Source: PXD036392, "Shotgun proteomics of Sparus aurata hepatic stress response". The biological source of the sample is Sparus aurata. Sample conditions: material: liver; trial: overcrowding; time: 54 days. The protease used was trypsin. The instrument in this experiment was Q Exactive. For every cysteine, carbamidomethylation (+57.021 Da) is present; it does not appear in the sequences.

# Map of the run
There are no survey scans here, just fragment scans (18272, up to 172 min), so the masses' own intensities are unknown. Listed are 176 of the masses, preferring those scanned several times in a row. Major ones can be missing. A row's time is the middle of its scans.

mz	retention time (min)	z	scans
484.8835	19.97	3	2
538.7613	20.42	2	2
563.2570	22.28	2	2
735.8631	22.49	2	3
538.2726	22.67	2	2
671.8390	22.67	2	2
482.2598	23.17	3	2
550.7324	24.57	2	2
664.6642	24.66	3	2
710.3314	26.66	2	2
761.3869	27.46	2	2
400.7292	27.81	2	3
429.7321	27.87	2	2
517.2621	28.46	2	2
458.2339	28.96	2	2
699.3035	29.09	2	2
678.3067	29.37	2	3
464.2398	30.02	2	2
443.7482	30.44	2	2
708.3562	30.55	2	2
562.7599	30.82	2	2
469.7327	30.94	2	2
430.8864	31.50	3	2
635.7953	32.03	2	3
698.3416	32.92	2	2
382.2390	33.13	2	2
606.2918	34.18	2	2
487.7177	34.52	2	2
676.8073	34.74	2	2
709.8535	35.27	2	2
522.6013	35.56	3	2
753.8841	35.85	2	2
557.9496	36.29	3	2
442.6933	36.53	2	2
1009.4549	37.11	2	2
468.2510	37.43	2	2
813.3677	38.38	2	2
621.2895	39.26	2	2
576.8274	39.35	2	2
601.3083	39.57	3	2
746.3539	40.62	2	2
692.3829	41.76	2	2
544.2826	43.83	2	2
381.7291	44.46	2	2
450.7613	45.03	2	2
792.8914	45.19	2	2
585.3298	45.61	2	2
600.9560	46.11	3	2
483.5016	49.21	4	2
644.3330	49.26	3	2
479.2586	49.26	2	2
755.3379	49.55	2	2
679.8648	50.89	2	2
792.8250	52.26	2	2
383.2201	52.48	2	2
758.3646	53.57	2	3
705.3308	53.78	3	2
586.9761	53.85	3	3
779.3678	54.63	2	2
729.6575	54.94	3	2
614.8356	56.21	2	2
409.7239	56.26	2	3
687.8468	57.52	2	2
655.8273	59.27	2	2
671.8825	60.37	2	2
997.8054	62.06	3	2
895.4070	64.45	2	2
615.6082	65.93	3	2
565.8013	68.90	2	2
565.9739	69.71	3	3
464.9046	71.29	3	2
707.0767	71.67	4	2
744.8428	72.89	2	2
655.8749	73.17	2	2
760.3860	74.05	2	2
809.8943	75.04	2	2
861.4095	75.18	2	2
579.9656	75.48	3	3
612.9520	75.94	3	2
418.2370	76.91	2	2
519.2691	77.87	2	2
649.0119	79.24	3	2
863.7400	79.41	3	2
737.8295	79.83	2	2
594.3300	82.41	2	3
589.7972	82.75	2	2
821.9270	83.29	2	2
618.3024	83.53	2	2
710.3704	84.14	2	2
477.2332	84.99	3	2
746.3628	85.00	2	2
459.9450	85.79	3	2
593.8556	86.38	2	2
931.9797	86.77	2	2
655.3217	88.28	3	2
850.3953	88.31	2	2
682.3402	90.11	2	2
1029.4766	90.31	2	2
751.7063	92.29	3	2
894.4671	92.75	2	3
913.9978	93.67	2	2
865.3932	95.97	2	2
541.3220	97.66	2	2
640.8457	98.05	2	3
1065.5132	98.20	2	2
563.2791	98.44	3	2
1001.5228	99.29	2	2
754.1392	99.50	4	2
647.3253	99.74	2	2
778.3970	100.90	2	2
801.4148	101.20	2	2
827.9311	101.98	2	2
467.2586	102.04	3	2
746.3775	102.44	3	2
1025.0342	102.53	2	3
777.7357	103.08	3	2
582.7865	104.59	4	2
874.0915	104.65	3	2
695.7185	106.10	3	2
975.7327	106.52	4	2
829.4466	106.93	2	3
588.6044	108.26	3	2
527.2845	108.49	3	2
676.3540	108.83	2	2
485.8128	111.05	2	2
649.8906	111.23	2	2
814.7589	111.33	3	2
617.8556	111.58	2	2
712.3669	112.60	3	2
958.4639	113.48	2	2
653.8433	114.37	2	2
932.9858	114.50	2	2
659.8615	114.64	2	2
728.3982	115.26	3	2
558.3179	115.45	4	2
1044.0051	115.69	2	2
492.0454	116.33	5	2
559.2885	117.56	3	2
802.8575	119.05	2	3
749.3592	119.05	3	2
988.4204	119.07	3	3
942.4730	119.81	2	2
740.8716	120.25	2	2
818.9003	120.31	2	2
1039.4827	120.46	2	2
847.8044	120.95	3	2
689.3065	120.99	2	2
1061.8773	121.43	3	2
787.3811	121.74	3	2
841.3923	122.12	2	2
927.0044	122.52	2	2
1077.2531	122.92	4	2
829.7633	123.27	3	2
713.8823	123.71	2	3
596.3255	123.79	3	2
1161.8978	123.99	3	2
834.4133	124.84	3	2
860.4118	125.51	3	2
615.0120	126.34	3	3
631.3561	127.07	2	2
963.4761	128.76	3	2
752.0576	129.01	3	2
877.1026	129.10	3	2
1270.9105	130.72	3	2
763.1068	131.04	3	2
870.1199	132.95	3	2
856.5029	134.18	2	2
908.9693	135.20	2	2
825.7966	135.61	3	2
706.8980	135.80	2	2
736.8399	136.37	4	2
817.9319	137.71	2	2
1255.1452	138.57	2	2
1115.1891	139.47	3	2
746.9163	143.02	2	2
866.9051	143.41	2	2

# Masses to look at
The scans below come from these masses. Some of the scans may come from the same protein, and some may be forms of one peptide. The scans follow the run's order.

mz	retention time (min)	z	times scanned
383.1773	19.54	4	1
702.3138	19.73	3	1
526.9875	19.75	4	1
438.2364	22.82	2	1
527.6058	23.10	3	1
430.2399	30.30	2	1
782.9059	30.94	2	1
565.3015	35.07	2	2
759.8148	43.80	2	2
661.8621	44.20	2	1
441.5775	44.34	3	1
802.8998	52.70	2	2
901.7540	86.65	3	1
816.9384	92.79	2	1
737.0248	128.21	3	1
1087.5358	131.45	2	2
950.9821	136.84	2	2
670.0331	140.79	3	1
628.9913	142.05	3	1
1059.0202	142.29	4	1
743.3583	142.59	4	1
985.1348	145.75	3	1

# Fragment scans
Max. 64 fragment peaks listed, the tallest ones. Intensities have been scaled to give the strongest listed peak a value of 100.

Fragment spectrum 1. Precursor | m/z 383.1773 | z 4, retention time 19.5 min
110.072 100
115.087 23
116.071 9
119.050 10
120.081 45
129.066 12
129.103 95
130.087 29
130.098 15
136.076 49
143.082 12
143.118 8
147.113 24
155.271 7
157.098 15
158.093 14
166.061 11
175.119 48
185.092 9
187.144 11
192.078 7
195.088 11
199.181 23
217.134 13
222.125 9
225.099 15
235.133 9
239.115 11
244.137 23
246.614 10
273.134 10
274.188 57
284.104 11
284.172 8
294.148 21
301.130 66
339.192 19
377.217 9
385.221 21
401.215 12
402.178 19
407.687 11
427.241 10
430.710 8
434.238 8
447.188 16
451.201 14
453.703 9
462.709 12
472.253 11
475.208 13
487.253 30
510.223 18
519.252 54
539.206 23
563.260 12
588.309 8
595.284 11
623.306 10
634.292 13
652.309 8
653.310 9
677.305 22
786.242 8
What each peak is: {"y1 +R": 175.119, "y2 +V": 274.188, "y4 +CE": 563.260, "y5 +N": 677.305, "y6^2+ +H": 407.687, "y7^2+ +S": 451.201, "b2 +YH": 301.130, "b3 +T": 402.178, "y1-NH3": 158.093, "y3-H2O": 385.221, "a2": 273.134, "imm. H": 110.072, "imm. Y": 136.076}
Candidate: YHTINSHNCEVR
Confidence: near certain
Protein: Heterogeneous nuclear ribonucleoprotein A1b (HNRNPA1L2, A0A671X7L2)

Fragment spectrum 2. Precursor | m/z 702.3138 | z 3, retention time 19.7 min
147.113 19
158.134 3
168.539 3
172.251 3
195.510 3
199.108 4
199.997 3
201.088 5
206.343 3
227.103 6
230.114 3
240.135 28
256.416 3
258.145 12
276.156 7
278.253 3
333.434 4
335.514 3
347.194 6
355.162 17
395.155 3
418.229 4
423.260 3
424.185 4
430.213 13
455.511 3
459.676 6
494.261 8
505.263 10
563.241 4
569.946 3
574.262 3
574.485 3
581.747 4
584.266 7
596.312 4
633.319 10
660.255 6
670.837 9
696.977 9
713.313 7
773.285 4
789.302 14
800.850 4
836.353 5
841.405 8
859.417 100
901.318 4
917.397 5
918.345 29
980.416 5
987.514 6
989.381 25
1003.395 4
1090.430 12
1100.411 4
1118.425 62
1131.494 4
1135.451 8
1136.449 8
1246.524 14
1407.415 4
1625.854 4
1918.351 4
What each peak is: {"y1 +K": 147.113, "y2 +E": 276.156, "y3 +A": 347.194, "y4 +A": 418.229, "y5 +S": 505.263, "y6 +Q": 633.319, "y8 +PE": 859.417, "y8^2+": 430.213, "y9 +K": 987.514, "y9^2+": 494.261, "b6": 660.255, "b7 +E": 789.302, "b7^2+": 395.155, "b8 +E": 918.345, "b8^2+": 459.676, "b9 +A": 989.381, "b10 +E": 1118.425, "b11 +K": 1246.524, "y2-H2O": 258.145, "y8-H2O": 841.405, "b8-NH3": 901.318, "b10-H2O": 1100.411, "a10": 1090.430, "internal PE-CO": 199.108, "internal EA": 201.088, "internal PE": 227.103, "internal SAA": 230.114, "internal PEQ": 355.162, "internal PEQSAA": 584.266}
Candidate: N(deam)GDRSEEEAEKPEQSAAEK
Confidence: very likely
Protein: GrpE protein homolog (GRPEL1, A0A671XTE9)

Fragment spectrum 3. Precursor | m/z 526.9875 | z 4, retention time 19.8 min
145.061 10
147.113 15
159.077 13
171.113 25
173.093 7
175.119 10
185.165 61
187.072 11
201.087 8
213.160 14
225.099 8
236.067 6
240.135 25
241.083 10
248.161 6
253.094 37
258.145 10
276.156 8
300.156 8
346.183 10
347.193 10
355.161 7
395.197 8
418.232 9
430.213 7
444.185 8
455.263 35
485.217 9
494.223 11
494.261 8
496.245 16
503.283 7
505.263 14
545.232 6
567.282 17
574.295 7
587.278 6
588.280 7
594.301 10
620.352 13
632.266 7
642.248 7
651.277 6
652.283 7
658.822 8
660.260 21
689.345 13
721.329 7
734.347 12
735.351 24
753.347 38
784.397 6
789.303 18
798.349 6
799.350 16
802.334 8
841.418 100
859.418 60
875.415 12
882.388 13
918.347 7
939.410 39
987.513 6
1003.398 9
Same neutral mass as scan 2, at another charge and at about the same time. Recurring here: that scan's y2, y3, y4, y5, y8, y8^2+, y9 and y9^2+.
What each peak is: {"y1 +K": 147.113, "y2 +E": 276.156, "y3 +A": 347.193, "y4 +A": 418.232, "y5 +S": 505.263, "y8 +PEQ": 859.418, "y8^2+": 430.213, "y9 +K": 987.513, "y9^2+": 494.261, "y11^2+ +AE": 594.301, "y12^2+ +E": 658.822, "b4": 444.185, "b6 +SE": 660.260, "b7 +E": 789.303, "b8 +E": 918.347, "y2-H2O": 258.145, "b6-H2O": 642.248, "a2": 145.061, "a6": 632.266, "internal PEQ": 355.161}
Candidate: N(deam)GDRSEEEAEKPEQSAAEK
Confidence: very likely
Protein: GrpE protein homolog (GRPEL1, A0A671XTE9)

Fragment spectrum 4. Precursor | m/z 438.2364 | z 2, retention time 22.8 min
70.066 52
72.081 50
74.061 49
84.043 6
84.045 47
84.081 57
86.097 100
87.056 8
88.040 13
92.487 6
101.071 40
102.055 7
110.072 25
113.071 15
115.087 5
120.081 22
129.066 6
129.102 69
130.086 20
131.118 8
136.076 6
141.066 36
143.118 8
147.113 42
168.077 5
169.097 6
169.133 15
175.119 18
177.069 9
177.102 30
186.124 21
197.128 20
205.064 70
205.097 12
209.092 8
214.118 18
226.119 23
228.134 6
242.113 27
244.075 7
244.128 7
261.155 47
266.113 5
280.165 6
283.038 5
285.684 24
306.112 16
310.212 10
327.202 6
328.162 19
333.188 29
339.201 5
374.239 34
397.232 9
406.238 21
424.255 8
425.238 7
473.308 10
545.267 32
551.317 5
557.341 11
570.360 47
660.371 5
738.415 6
What each peak is: {"y1 +K": 147.113, "y2 +N": 261.155, "y3 +L": 374.239, "y4 +V": 473.308, "y5 +P": 570.360, "y5^2+": 285.684, "b2 +M(ox)G": 205.064, "b3 +T": 306.112, "y1-H2O": 129.102, "y1-NH3": 130.086, "y2-NH3": 244.128, "y6-H2O^2+": 327.202, "b2-CH4SO": 141.066, "b3-CH4SO": 242.113, "b6-CH4SO": 551.317, "a2": 177.069, "parent-CH4SO^2+": 406.238, "internal PVL": 310.212, "internal PVLN": 424.255, "imm. P": 70.066, "imm. V": 72.081, "imm. T": 74.061, "imm. K-NH3": 84.081, "imm. L/I": 86.097, "imm. N": 87.056}
Candidate: M(ox)GTPVLNK
Confidence: near certain
Protein: phosphoenolpyruvate carboxykinase (GTP) (LOC115570473, A0A671VLK4)

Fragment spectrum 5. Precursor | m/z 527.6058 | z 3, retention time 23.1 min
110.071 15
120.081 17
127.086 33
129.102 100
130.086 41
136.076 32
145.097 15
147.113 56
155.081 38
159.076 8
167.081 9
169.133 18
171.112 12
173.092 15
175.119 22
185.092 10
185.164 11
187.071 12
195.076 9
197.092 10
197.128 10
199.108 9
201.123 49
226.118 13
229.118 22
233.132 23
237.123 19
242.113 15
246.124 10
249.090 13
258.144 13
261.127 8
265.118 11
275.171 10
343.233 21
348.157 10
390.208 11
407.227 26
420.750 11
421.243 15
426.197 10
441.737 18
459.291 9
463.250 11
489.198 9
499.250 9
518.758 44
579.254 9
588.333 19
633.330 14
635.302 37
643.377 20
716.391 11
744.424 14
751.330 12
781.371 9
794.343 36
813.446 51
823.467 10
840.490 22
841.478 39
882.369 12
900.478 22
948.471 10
What each peak is: {"y1 +K": 147.113, "y3 +PV": 343.233, "y8": 840.490, "y8^2+": 420.750, "b2 +VE": 229.118, "y1-H2O": 129.102, "y1-NH3": 130.086, "y8-NH3": 823.467, "a2": 201.123, "a3": 348.157, "imm. Y": 136.076}
Candidate: VEM(ox)TYTPTNGKPVK
Confidence: very likely
Protein: Isocitrate dehydrogenase [NADP] (IDH1, A0A671YFF8)

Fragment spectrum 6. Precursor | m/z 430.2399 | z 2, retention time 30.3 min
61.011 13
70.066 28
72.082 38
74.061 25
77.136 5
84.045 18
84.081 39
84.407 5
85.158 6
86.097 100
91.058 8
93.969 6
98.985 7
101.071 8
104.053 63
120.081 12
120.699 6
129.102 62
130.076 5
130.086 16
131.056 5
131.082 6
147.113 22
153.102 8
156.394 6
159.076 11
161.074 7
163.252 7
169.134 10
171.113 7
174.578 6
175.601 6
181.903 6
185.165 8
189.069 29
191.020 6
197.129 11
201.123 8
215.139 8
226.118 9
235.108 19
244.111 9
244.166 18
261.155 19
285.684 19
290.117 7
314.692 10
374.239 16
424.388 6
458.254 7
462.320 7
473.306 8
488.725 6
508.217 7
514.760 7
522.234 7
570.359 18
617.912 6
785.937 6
Against scan 4, the neutral mass is about 15.99 Da lighter. Shared peaks include that scan's y1, y2, y3, y4, y5 and y5^2+. Moved by the same mass: that scan's b2 to 189.069, b3 to 290.117.
What each peak is: {"y1 +K": 147.113, "y2 +N": 261.155, "y3 +L": 374.239, "y4 +V": 473.306, "y5 +P": 570.359, "y5^2+": 285.684, "b2 +MG": 189.069, "b3 +T": 290.117, "y1-H2O": 129.102, "y1-NH3": 130.086, "a2": 161.074, "internal GT-CO": 131.082, "internal GT": 159.076, "internal PV-CO": 169.134, "internal PV": 197.129, "imm. P": 70.066, "imm. V": 72.082, "imm. T": 74.061, "imm. K-NH3": 84.081, "imm. L/I": 86.097, "imm. M": 104.053}
Candidate: MGTPVLNK
Confidence: near certain
Protein: phosphoenolpyruvate carboxykinase (GTP) (LOC115570473, A0A671VLK4)

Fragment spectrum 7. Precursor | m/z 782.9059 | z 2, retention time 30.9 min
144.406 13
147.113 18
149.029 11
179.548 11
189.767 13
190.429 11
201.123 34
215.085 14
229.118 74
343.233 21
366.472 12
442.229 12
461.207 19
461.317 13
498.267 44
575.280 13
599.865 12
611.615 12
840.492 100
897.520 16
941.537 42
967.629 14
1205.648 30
Against scan 5, the neutral mass is about 16.00 Da lighter. Shared peaks include scan 5's b2, y1, y3 and y8.
What each peak is: {"y1 +K": 147.113, "y3 +PV": 343.233, "y8": 840.492, "y9 +T": 941.537, "y11 +TY": 1205.648, "b2 +VE": 229.118, "b4 +MT": 461.207, "a2": 201.123, "internal PTNGK": 498.267}
Candidate: VEMTYTPTNGKPVK
Confidence: near certain
Protein: Isocitrate dehydrogenase [NADP] (IDH1, A0A671YFF8)

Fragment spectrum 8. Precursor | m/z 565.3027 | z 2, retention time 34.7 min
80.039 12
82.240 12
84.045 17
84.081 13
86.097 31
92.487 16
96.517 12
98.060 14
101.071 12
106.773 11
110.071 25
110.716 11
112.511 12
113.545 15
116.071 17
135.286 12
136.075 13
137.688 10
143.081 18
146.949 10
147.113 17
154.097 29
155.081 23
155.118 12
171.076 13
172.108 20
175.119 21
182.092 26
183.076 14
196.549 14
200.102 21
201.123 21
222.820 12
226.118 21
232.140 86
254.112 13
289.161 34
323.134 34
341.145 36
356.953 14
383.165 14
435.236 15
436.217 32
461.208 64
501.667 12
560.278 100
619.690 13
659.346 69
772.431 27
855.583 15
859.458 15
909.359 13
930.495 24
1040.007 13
What each peak is: {"y1 +R": 175.119, "y2 +G": 232.140, "y5 +GGD": 461.208, "y6 +V": 560.278, "y7 +V": 659.346, "y8 +L": 772.431, "y9 +S": 859.458, "y10 +A": 930.495, "b2 +QA": 200.102, "b2-H2O": 182.092, "b2-NH3": 183.076, "b3-NH3": 254.112, "b4-NH3": 341.145, "a1": 101.071, "a2": 172.108, "internal AA": 143.081, "internal SL": 201.123, "imm. Q-NH3": 84.045, "imm. L/I": 86.097}
Candidate: QAASLVVGGDGR
Confidence: near certain
Protein: Phosphoglucomutase 1 (efcab7, A0A671W698)

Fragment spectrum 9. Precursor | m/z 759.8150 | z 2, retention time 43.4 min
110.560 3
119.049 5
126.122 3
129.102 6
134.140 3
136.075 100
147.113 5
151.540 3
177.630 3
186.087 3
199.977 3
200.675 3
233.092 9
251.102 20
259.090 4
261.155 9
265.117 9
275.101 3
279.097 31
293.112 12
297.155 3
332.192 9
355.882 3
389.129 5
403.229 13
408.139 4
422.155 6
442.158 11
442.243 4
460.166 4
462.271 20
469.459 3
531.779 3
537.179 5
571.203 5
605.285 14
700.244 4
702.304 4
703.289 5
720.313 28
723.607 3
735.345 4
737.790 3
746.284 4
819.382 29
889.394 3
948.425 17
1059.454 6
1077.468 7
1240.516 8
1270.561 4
What each peak is: {"y1 +K": 147.113, "y2 +N": 261.155, "y3 +A": 332.192, "y4 +A": 403.229, "y6 +SD": 605.285, "y7 +D": 720.313, "y8 +V": 819.382, "y9 +E": 948.425, "y10 +E": 1077.468, "b2 +YD": 279.097, "b3 +Y": 442.158, "b4 +E": 571.203, "b5 +E": 700.244, "y1-H2O": 129.102, "y7-H2O": 702.304, "y7-NH3": 703.289, "y10-H2O": 1059.454, "a2": 251.102, "internal AN": 186.087, "internal EE": 259.090, "internal YE-CO": 265.117, "internal YE-H2O": 275.101, "internal YE": 293.112, "internal DSDA": 389.129, "internal DYE": 408.139, "internal YEE": 422.155, "internal DYEE": 537.179, "imm. Y": 136.075}
Candidate: YDYEEVDSDAANK
Confidence: near certain
Protein: Phosphoglucomutase 1 (efcab7, A0A671W698)

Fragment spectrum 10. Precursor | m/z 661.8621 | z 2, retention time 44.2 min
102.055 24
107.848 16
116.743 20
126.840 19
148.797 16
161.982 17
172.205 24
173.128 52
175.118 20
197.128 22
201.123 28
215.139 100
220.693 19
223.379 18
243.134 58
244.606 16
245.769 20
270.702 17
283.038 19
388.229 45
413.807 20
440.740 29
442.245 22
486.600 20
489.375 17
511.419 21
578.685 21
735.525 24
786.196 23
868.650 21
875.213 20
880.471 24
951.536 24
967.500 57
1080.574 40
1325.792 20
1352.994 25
What each peak is: {"y1 +R": 175.118, "y3 +NV": 388.229, "y8": 880.471, "y8^2+": 440.740, "y9 +S": 967.500, "b2 +EL": 243.134, "a1": 102.055, "a2": 215.139}
Candidate: ELLSGANHINVR
Confidence: very likely
Protein: Phosphoglucomutase 1 (efcab7, A0A671W698)

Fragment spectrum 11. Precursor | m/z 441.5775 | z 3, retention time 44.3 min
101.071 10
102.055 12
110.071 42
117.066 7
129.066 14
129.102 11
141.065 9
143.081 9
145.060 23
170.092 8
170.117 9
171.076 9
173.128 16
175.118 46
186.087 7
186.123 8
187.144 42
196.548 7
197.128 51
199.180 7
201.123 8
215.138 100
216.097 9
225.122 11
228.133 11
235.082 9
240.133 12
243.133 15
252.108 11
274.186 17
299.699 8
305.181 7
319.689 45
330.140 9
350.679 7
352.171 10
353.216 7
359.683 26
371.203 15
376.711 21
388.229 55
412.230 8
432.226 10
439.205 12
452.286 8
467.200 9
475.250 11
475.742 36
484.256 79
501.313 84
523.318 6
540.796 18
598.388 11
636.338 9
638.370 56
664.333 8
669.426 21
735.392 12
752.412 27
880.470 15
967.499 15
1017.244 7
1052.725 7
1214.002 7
The same neutral mass as scan 10, in a different charge state and at about the same time. Recurring here: scan 10's b2, y1, y3, y8 and y9.
What each peak is: {"y1 +R": 175.118, "y2 +V": 274.186, "y3 +N": 388.229, "y4 +I": 501.313, "y5 +H": 638.370, "y5^2+": 319.689, "y6 +N": 752.412, "y6^2+": 376.711, "y7^2+ +A": 412.230, "y8 +G": 880.470, "y9 +S": 967.499, "y9^2+": 484.256, "y10^2+ +L": 540.796, "b2 +EL": 243.133, "y3-NH3": 371.203, "y6-NH3": 735.392, "y8-NH3^2+": 432.226, "y9-H2O^2+": 475.250, "y9-NH3^2+": 475.742, "b2-H2O": 225.122, "a1": 102.055, "a2": 215.138, "internal GA-CO": 101.071, "internal SG-CO": 117.066, "internal GA": 129.066, "internal SG": 145.060, "internal LS-CO": 173.128, "internal AN": 186.087, "internal LS": 201.123, "internal SGA": 216.097, "internal IN": 228.133, "internal NH": 252.108, "internal SGAN": 330.140, "imm. H": 110.071}
Candidate: ELLSGANHINVR
Confidence: near certain
Protein: Phosphoglucomutase 1 (efcab7, A0A671W698)

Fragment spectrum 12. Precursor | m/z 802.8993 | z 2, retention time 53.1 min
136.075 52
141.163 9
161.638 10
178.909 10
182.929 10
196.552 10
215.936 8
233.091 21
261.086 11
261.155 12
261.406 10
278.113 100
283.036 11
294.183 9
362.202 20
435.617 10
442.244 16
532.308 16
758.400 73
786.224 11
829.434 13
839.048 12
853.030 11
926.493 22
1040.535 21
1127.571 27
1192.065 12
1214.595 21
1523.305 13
What each peak is: {"y2 +NK": 261.155, "y3 +T": 362.202, "y5 +GI": 532.308, "y7 +PE": 758.400, "y8 +A": 829.434, "y9 +P": 926.493, "y11 +GG": 1040.535, "y12 +S": 1127.571, "y13 +S": 1214.595, "b2 +YN": 278.113, "b2-NH3": 261.086, "imm. Y": 136.075}
Candidate: YNISSGGPAPEGITNK
Confidence: near certain
Protein: Phosphoglucomutase 1 (efcab7, A0A671W698)

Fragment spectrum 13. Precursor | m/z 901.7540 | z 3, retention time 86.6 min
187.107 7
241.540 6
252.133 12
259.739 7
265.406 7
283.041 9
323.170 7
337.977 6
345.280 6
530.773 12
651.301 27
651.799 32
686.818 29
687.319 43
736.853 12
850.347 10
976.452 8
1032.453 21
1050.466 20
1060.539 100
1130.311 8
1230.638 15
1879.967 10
What each peak is: -
Candidate: unknown

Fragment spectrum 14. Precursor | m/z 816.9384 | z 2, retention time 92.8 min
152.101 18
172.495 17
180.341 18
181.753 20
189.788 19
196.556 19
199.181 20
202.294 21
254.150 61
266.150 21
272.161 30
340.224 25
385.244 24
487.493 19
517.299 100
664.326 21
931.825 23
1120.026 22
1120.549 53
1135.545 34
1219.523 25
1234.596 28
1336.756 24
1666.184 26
What each peak is: {"y5": 517.299, "y11": 1135.545, "b3 +GTL": 272.161, "b4 +L": 385.244, "b3-H2O": 254.150}
Candidate: GTLLIDSSTIDPSVSK
Confidence: very likely
Protein: 3-hydroxyisobutyrate dehydrogenase (hibadha, A0A671Y5D6)

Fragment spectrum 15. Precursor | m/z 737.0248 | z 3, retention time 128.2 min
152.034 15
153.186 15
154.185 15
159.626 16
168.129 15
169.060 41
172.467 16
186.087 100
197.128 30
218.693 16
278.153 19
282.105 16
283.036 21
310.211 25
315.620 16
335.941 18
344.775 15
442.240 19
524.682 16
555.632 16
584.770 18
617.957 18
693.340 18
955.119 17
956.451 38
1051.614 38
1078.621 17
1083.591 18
What each peak is: {"y2 +MK": 278.153, "b2 +GQ": 186.087, "b9": 956.451, "b2-NH3": 169.060}
Candidate: GQIPDMNSILDRDDFTIMK
Confidence: toss-up
Protein: Glycogen [starch] synthase (GYS2, A0A671V7A9), if the peptide is right

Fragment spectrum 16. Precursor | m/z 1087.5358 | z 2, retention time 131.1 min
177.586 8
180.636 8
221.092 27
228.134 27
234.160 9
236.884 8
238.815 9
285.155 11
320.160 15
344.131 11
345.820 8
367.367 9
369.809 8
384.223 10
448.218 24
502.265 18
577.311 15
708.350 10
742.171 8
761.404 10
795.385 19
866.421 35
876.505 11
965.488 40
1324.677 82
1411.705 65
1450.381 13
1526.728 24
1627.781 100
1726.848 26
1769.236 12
What each peak is: {"y5": 577.311, "y6 +M": 708.350, "y7 +S": 795.385, "y8 +A": 866.421, "y9 +V": 965.488, "y12 +PYV": 1324.677, "y13 +S": 1411.705, "y14 +D": 1526.728, "y15 +T": 1627.781, "y16 +V": 1726.848, "b2 +YG": 221.092, "b3 +V": 320.160, "b4 +Q": 448.218, "internal VQ": 228.134, "internal GVQ": 285.155, "internal GVQV": 384.223}
Candidate: YGVQVTDSPYVVASMGIMTR
Confidence: near certain
Protein: a variant or close relative of phosphoenolpyruvate carboxykinase (GTP) (LOC115570473, A0A671VLK4)

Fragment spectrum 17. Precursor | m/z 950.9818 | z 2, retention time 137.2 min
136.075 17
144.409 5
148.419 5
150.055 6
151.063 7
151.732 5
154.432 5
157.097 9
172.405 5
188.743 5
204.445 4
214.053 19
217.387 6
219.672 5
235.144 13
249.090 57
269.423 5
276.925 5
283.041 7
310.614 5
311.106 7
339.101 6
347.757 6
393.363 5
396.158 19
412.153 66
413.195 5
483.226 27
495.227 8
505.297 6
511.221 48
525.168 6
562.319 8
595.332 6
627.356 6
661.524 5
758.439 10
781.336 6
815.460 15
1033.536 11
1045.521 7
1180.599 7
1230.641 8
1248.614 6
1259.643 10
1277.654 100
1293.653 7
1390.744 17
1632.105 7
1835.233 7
What each peak is: {"y5": 505.297, "y6 +G": 562.319, "y8 +PV": 758.439, "y9 +G": 815.460, "y11 +SM": 1033.536, "y12 +F": 1180.599, "y13 +P": 1277.654, "y14 +I": 1390.744, "b2 +TM(ox)": 249.090, "b3 +Y": 412.153, "b4 +V": 511.221, "y13-H2O": 1259.643, "a4": 483.226, "internal VG": 157.097, "internal M(ox)Y": 311.106, "imm. Y": 136.075}
Candidate: TM(ox)YVIPFSMGPVGSALSK
Confidence: near certain
Protein: phosphoenolpyruvate carboxykinase (GTP) (LOC115570473, A0A671VLK4)

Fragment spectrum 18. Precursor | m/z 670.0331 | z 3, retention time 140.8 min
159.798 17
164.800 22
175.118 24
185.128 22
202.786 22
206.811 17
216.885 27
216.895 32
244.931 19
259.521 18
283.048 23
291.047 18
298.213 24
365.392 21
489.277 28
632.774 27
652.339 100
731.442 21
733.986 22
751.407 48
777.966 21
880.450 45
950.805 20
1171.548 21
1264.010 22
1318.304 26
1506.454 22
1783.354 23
What each peak is: {"y1 +R": 175.118, "y4 +SNL": 489.277, "y5 +Y": 652.339, "y6 +V": 751.407, "y7 +E": 880.450, "b2 +LA": 185.128, "b3 +I": 298.213}
Candidate: LAIIGQSLFGQEVYSNLR
Confidence: very likely
Protein: 10-formyltetrahydrofolate dehydrogenase (ALDH1L2, A0A671WGF7)

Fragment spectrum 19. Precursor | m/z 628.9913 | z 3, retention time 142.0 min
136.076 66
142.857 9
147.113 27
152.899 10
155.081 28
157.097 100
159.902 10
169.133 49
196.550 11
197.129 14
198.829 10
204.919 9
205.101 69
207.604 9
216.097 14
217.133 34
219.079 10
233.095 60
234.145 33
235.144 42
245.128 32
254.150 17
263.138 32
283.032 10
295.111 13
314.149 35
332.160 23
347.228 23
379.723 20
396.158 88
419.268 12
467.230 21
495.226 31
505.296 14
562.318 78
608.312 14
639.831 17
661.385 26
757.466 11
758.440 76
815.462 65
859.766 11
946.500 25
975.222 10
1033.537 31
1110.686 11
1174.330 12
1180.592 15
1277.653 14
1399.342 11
Relative to scan 17, this peptide measures about 16.00 Da lighter. The peaks in common include scan 17's y5, y6, y8, y9, y11, y12 and y13. Moved by the same mass: scan 17's b2 to 233.095, b3 to 396.158, b4 to 495.226.
What each peak is: {"y1 +K": 147.113, "y2 +S": 234.145, "y3 +L": 347.228, "y5 +SA": 505.296, "y6 +G": 562.318, "y7 +V": 661.385, "y8 +P": 758.440, "y8^2+": 379.723, "y9 +G": 815.462, "y10 +M": 946.500, "y11 +S": 1033.537, "y12 +F": 1180.592, "y13 +P": 1277.653, "b2 +TM": 233.095, "b3 +Y": 396.158, "b4 +V": 495.226, "b5 +I": 608.312, "a2": 205.101, "a4": 467.230, "internal GP": 155.081, "internal VG": 157.097, "internal PV-CO": 169.133, "internal PV": 197.129, "internal GSA": 216.097, "internal PF-CO": 217.133, "internal SM": 219.079, "internal YV-CO": 235.144, "internal PF": 245.128, "internal GPV": 254.150, "internal YV": 263.138, "internal MY": 295.111, "internal PFS-H2O": 314.149, "internal PFS": 332.160, "imm. Y": 136.076}
Candidate: TMYVIPFSMGPVGSALSK
Confidence: near certain
Protein: phosphoenolpyruvate carboxykinase (GTP) (LOC115570473, A0A671VLK4)

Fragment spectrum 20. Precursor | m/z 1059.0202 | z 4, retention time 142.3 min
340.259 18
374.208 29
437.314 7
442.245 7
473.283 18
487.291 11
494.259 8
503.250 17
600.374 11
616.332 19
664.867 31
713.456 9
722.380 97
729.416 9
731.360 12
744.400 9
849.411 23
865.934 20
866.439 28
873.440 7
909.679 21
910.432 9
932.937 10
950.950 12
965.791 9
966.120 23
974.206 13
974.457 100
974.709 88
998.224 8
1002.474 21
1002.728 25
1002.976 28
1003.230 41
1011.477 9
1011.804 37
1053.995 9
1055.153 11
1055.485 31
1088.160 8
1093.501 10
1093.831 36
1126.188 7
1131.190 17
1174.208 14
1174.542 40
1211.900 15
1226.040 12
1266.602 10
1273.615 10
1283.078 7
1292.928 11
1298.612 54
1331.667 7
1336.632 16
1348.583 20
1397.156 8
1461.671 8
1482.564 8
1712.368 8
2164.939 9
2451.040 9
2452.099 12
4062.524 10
What each peak is: {"y4": 473.283, "y7 +AAE": 744.400, "y8 +E": 873.440, "y12^2+": 664.867, "y13^2+ +D": 722.380, "y16^2+ +ATD": 865.934, "y23^2+": 1273.615, "y23^3+": 849.411, "y26^3+ +SFD": 965.791, "y27^3+ +H": 1011.477, "y28^3+ +M": 1055.153, "y29^3+ +D": 1093.501, "y30^3+ +L": 1131.190, "y31^3+ +E": 1174.208, "y32^3+ +L": 1211.900, "y34^3+ +PY": 1298.612, "y34^4+": 974.206, "y35^4+ +L": 1002.474, "b3 +LIL": 340.259, "b4 +P": 437.314, "b5 +Y": 600.374, "b6 +L": 713.456, "internal LPY": 374.208, "internal ILPY": 487.291, "internal PYLE": 503.250, "internal PYLEL": 616.332, "internal PYLELD": 731.360, "y16^2+ isotope": 866.439, "y26^3+ isotope": 966.120, "y35^4+ isotope": 1002.728, "y35^4+ 2nd isotope": 1002.976, "y35^4+ 3rd isotope": 1003.230, "y28^3+ isotope": 1055.485, "y29^3+ isotope": 1093.831, "y31^3+ isotope": 1174.542}
Candidate: LILPYLELDMHSFDLGMENRDATDDRVTVEAAEAVQR
Confidence: very likely
Protein: Isocitrate dehydrogenase [NADP] (IDH1, A0A671YFF8)

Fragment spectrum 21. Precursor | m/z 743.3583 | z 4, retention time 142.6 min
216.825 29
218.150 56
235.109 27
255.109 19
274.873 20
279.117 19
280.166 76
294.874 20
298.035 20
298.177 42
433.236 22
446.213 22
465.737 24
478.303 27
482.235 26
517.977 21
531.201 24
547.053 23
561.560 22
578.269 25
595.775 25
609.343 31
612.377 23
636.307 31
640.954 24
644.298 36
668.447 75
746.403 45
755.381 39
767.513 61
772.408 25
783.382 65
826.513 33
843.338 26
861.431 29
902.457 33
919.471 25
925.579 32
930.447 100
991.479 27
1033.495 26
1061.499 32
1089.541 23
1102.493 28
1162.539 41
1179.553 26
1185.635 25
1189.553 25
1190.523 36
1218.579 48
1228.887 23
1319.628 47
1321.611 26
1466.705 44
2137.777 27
What each peak is: {"y2 +AK": 218.150, "y4 +FI": 478.303, "y5 +M": 609.343, "y6 +H": 746.403, "y7 +D": 861.431, "y9 +VE": 1089.541, "y10 +E": 1218.579, "y11 +T": 1319.628, "y12 +F": 1466.705, "y13^2+ +V": 783.382, "y20-NH3^2+": 1179.553, "b4-NH3": 482.235, "b6-NH3": 636.307, "b8-NH3": 930.447, "b9-NH3": 1061.499, "b10-H2O": 1189.553, "b10-NH3": 1190.523, "b10-NH3^2+": 595.775, "b11-NH3^2+": 644.298, "internal FM": 279.117, "internal PTV-H2O": 280.166, "internal PTV": 298.177, "internal DHMF": 531.201}
Candidate: QVDRPGFFMEPTVFTEVEDHMFIAK
Confidence: very likely
Protein: 10-formyltetrahydrofolate dehydrogenase (ALDH1L2, A0A671WGF7)

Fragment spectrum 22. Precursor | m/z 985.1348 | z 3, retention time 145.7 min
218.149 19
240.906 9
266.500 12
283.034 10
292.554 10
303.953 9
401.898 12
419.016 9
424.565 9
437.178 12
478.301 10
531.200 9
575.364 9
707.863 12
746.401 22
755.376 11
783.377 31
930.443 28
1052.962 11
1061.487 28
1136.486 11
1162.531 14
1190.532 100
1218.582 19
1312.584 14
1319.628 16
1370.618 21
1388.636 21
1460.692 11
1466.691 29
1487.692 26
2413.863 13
Relative to scan 21, this peptide measures about 17.02 Da lighter. Shared peaks include that scan's y2, y4, y6, y10, y11 and y12.
What each peak is: {"y2 +AK": 218.149, "y4 +FI": 478.301, "y6 +HM": 746.401, "y10": 1218.582, "y11 +T": 1319.628, "y12 +F": 1466.691, "b7": 783.377, "b8 +F": 930.443, "b9 +M": 1061.487, "b10 +E": 1190.532, "b12 +PT": 1388.636, "b13 +V": 1487.692, "b12-H2O": 1370.618, "a10": 1162.531, "internal DHMF": 531.200}
Candidate: (pyro)-QVDRPGFFMEPTVFTEVEDHMFIAK
Confidence: very likely
Protein: 10-formyltetrahydrofolate dehydrogenase (ALDH1L2, A0A671WGF7)

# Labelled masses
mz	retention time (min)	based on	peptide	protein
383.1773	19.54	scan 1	YHTINSHNCEVR	HNRNPA1L2
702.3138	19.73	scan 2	N(deam)GDRSEEEAEKPEQSAAEK	GRPEL1
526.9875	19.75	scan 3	N(deam)GDRSEEEAEKPEQSAAEK	GRPEL1
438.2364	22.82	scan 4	M(ox)GTPVLNK	phosphoenolpyruvate carboxykinase (GTP) (A0A671VLK4)
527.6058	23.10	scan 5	VEM(ox)TYTPTNGKPVK	IDH1
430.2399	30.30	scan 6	MGTPVLNK	phosphoenolpyruvate carboxykinase (GTP) (A0A671VLK4)
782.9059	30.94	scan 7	VEMTYTPTNGKPVK	IDH1
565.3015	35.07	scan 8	QAASLVVGGDGR	efcab7
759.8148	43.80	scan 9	YDYEEVDSDAANK	efcab7
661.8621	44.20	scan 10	ELLSGANHINVR	efcab7
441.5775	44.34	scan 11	ELLSGANHINVR	efcab7
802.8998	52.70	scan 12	YNISSGGPAPEGITNK	efcab7
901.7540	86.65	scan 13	no label	-
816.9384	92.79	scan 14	GTLLIDSSTIDPSVSK	hibadha
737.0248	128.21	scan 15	GQIPDMNSILDRDDFTIMK (uncertain)	GYS2, if the peptide is right
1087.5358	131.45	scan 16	YGVQVTDSPYVVASMGIMTR	a variant or close relative of phosphoenolpyruvate carboxykinase (GTP) (A0A671VLK4)
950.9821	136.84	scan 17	TM(ox)YVIPFSMGPVGSALSK	phosphoenolpyruvate carboxykinase (GTP) (A0A671VLK4)
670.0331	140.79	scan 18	LAIIGQSLFGQEVYSNLR	ALDH1L2
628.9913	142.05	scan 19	TMYVIPFSMGPVGSALSK	phosphoenolpyruvate carboxykinase (GTP) (A0A671VLK4)
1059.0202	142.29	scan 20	LILPYLELDMHSFDLGMENRDATDDRVTVEAAEAVQR	IDH1
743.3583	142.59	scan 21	QVDRPGFFMEPTVFTEVEDHMFIAK	ALDH1L2
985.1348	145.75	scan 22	(pyro)-QVDRPGFFMEPTVFTEVEDHMFIAK	ALDH1L2

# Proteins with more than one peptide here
- Scans 4, 6, 16, 17 and 19: 3 peptides of phosphoenolpyruvate carboxykinase (GTP) (LOC115570473, A0A671VLK4) or of its close relatives.
- Scans 5, 7 and 20: 2 peptides of Isocitrate dehydrogenase [NADP] (IDH1, A0A671YFF8). These scans cover residues 36-72 and 158-171 of its 420 residues.
- Scans 8, 9, 10, 11 and 12: 4 peptides of Phosphoglucomutase 1 (efcab7, A0A671W698). These scans cover residues 113-124, 191-206, 269-280 and 487-499 of its 621 residues.
- Scans 18, 21 and 22: 2 peptides of 10-formyltetrahydrofolate dehydrogenase (ALDH1L2, A0A671WGF7). These scans cover residues 25-42 and 799-823 of its 923 residues.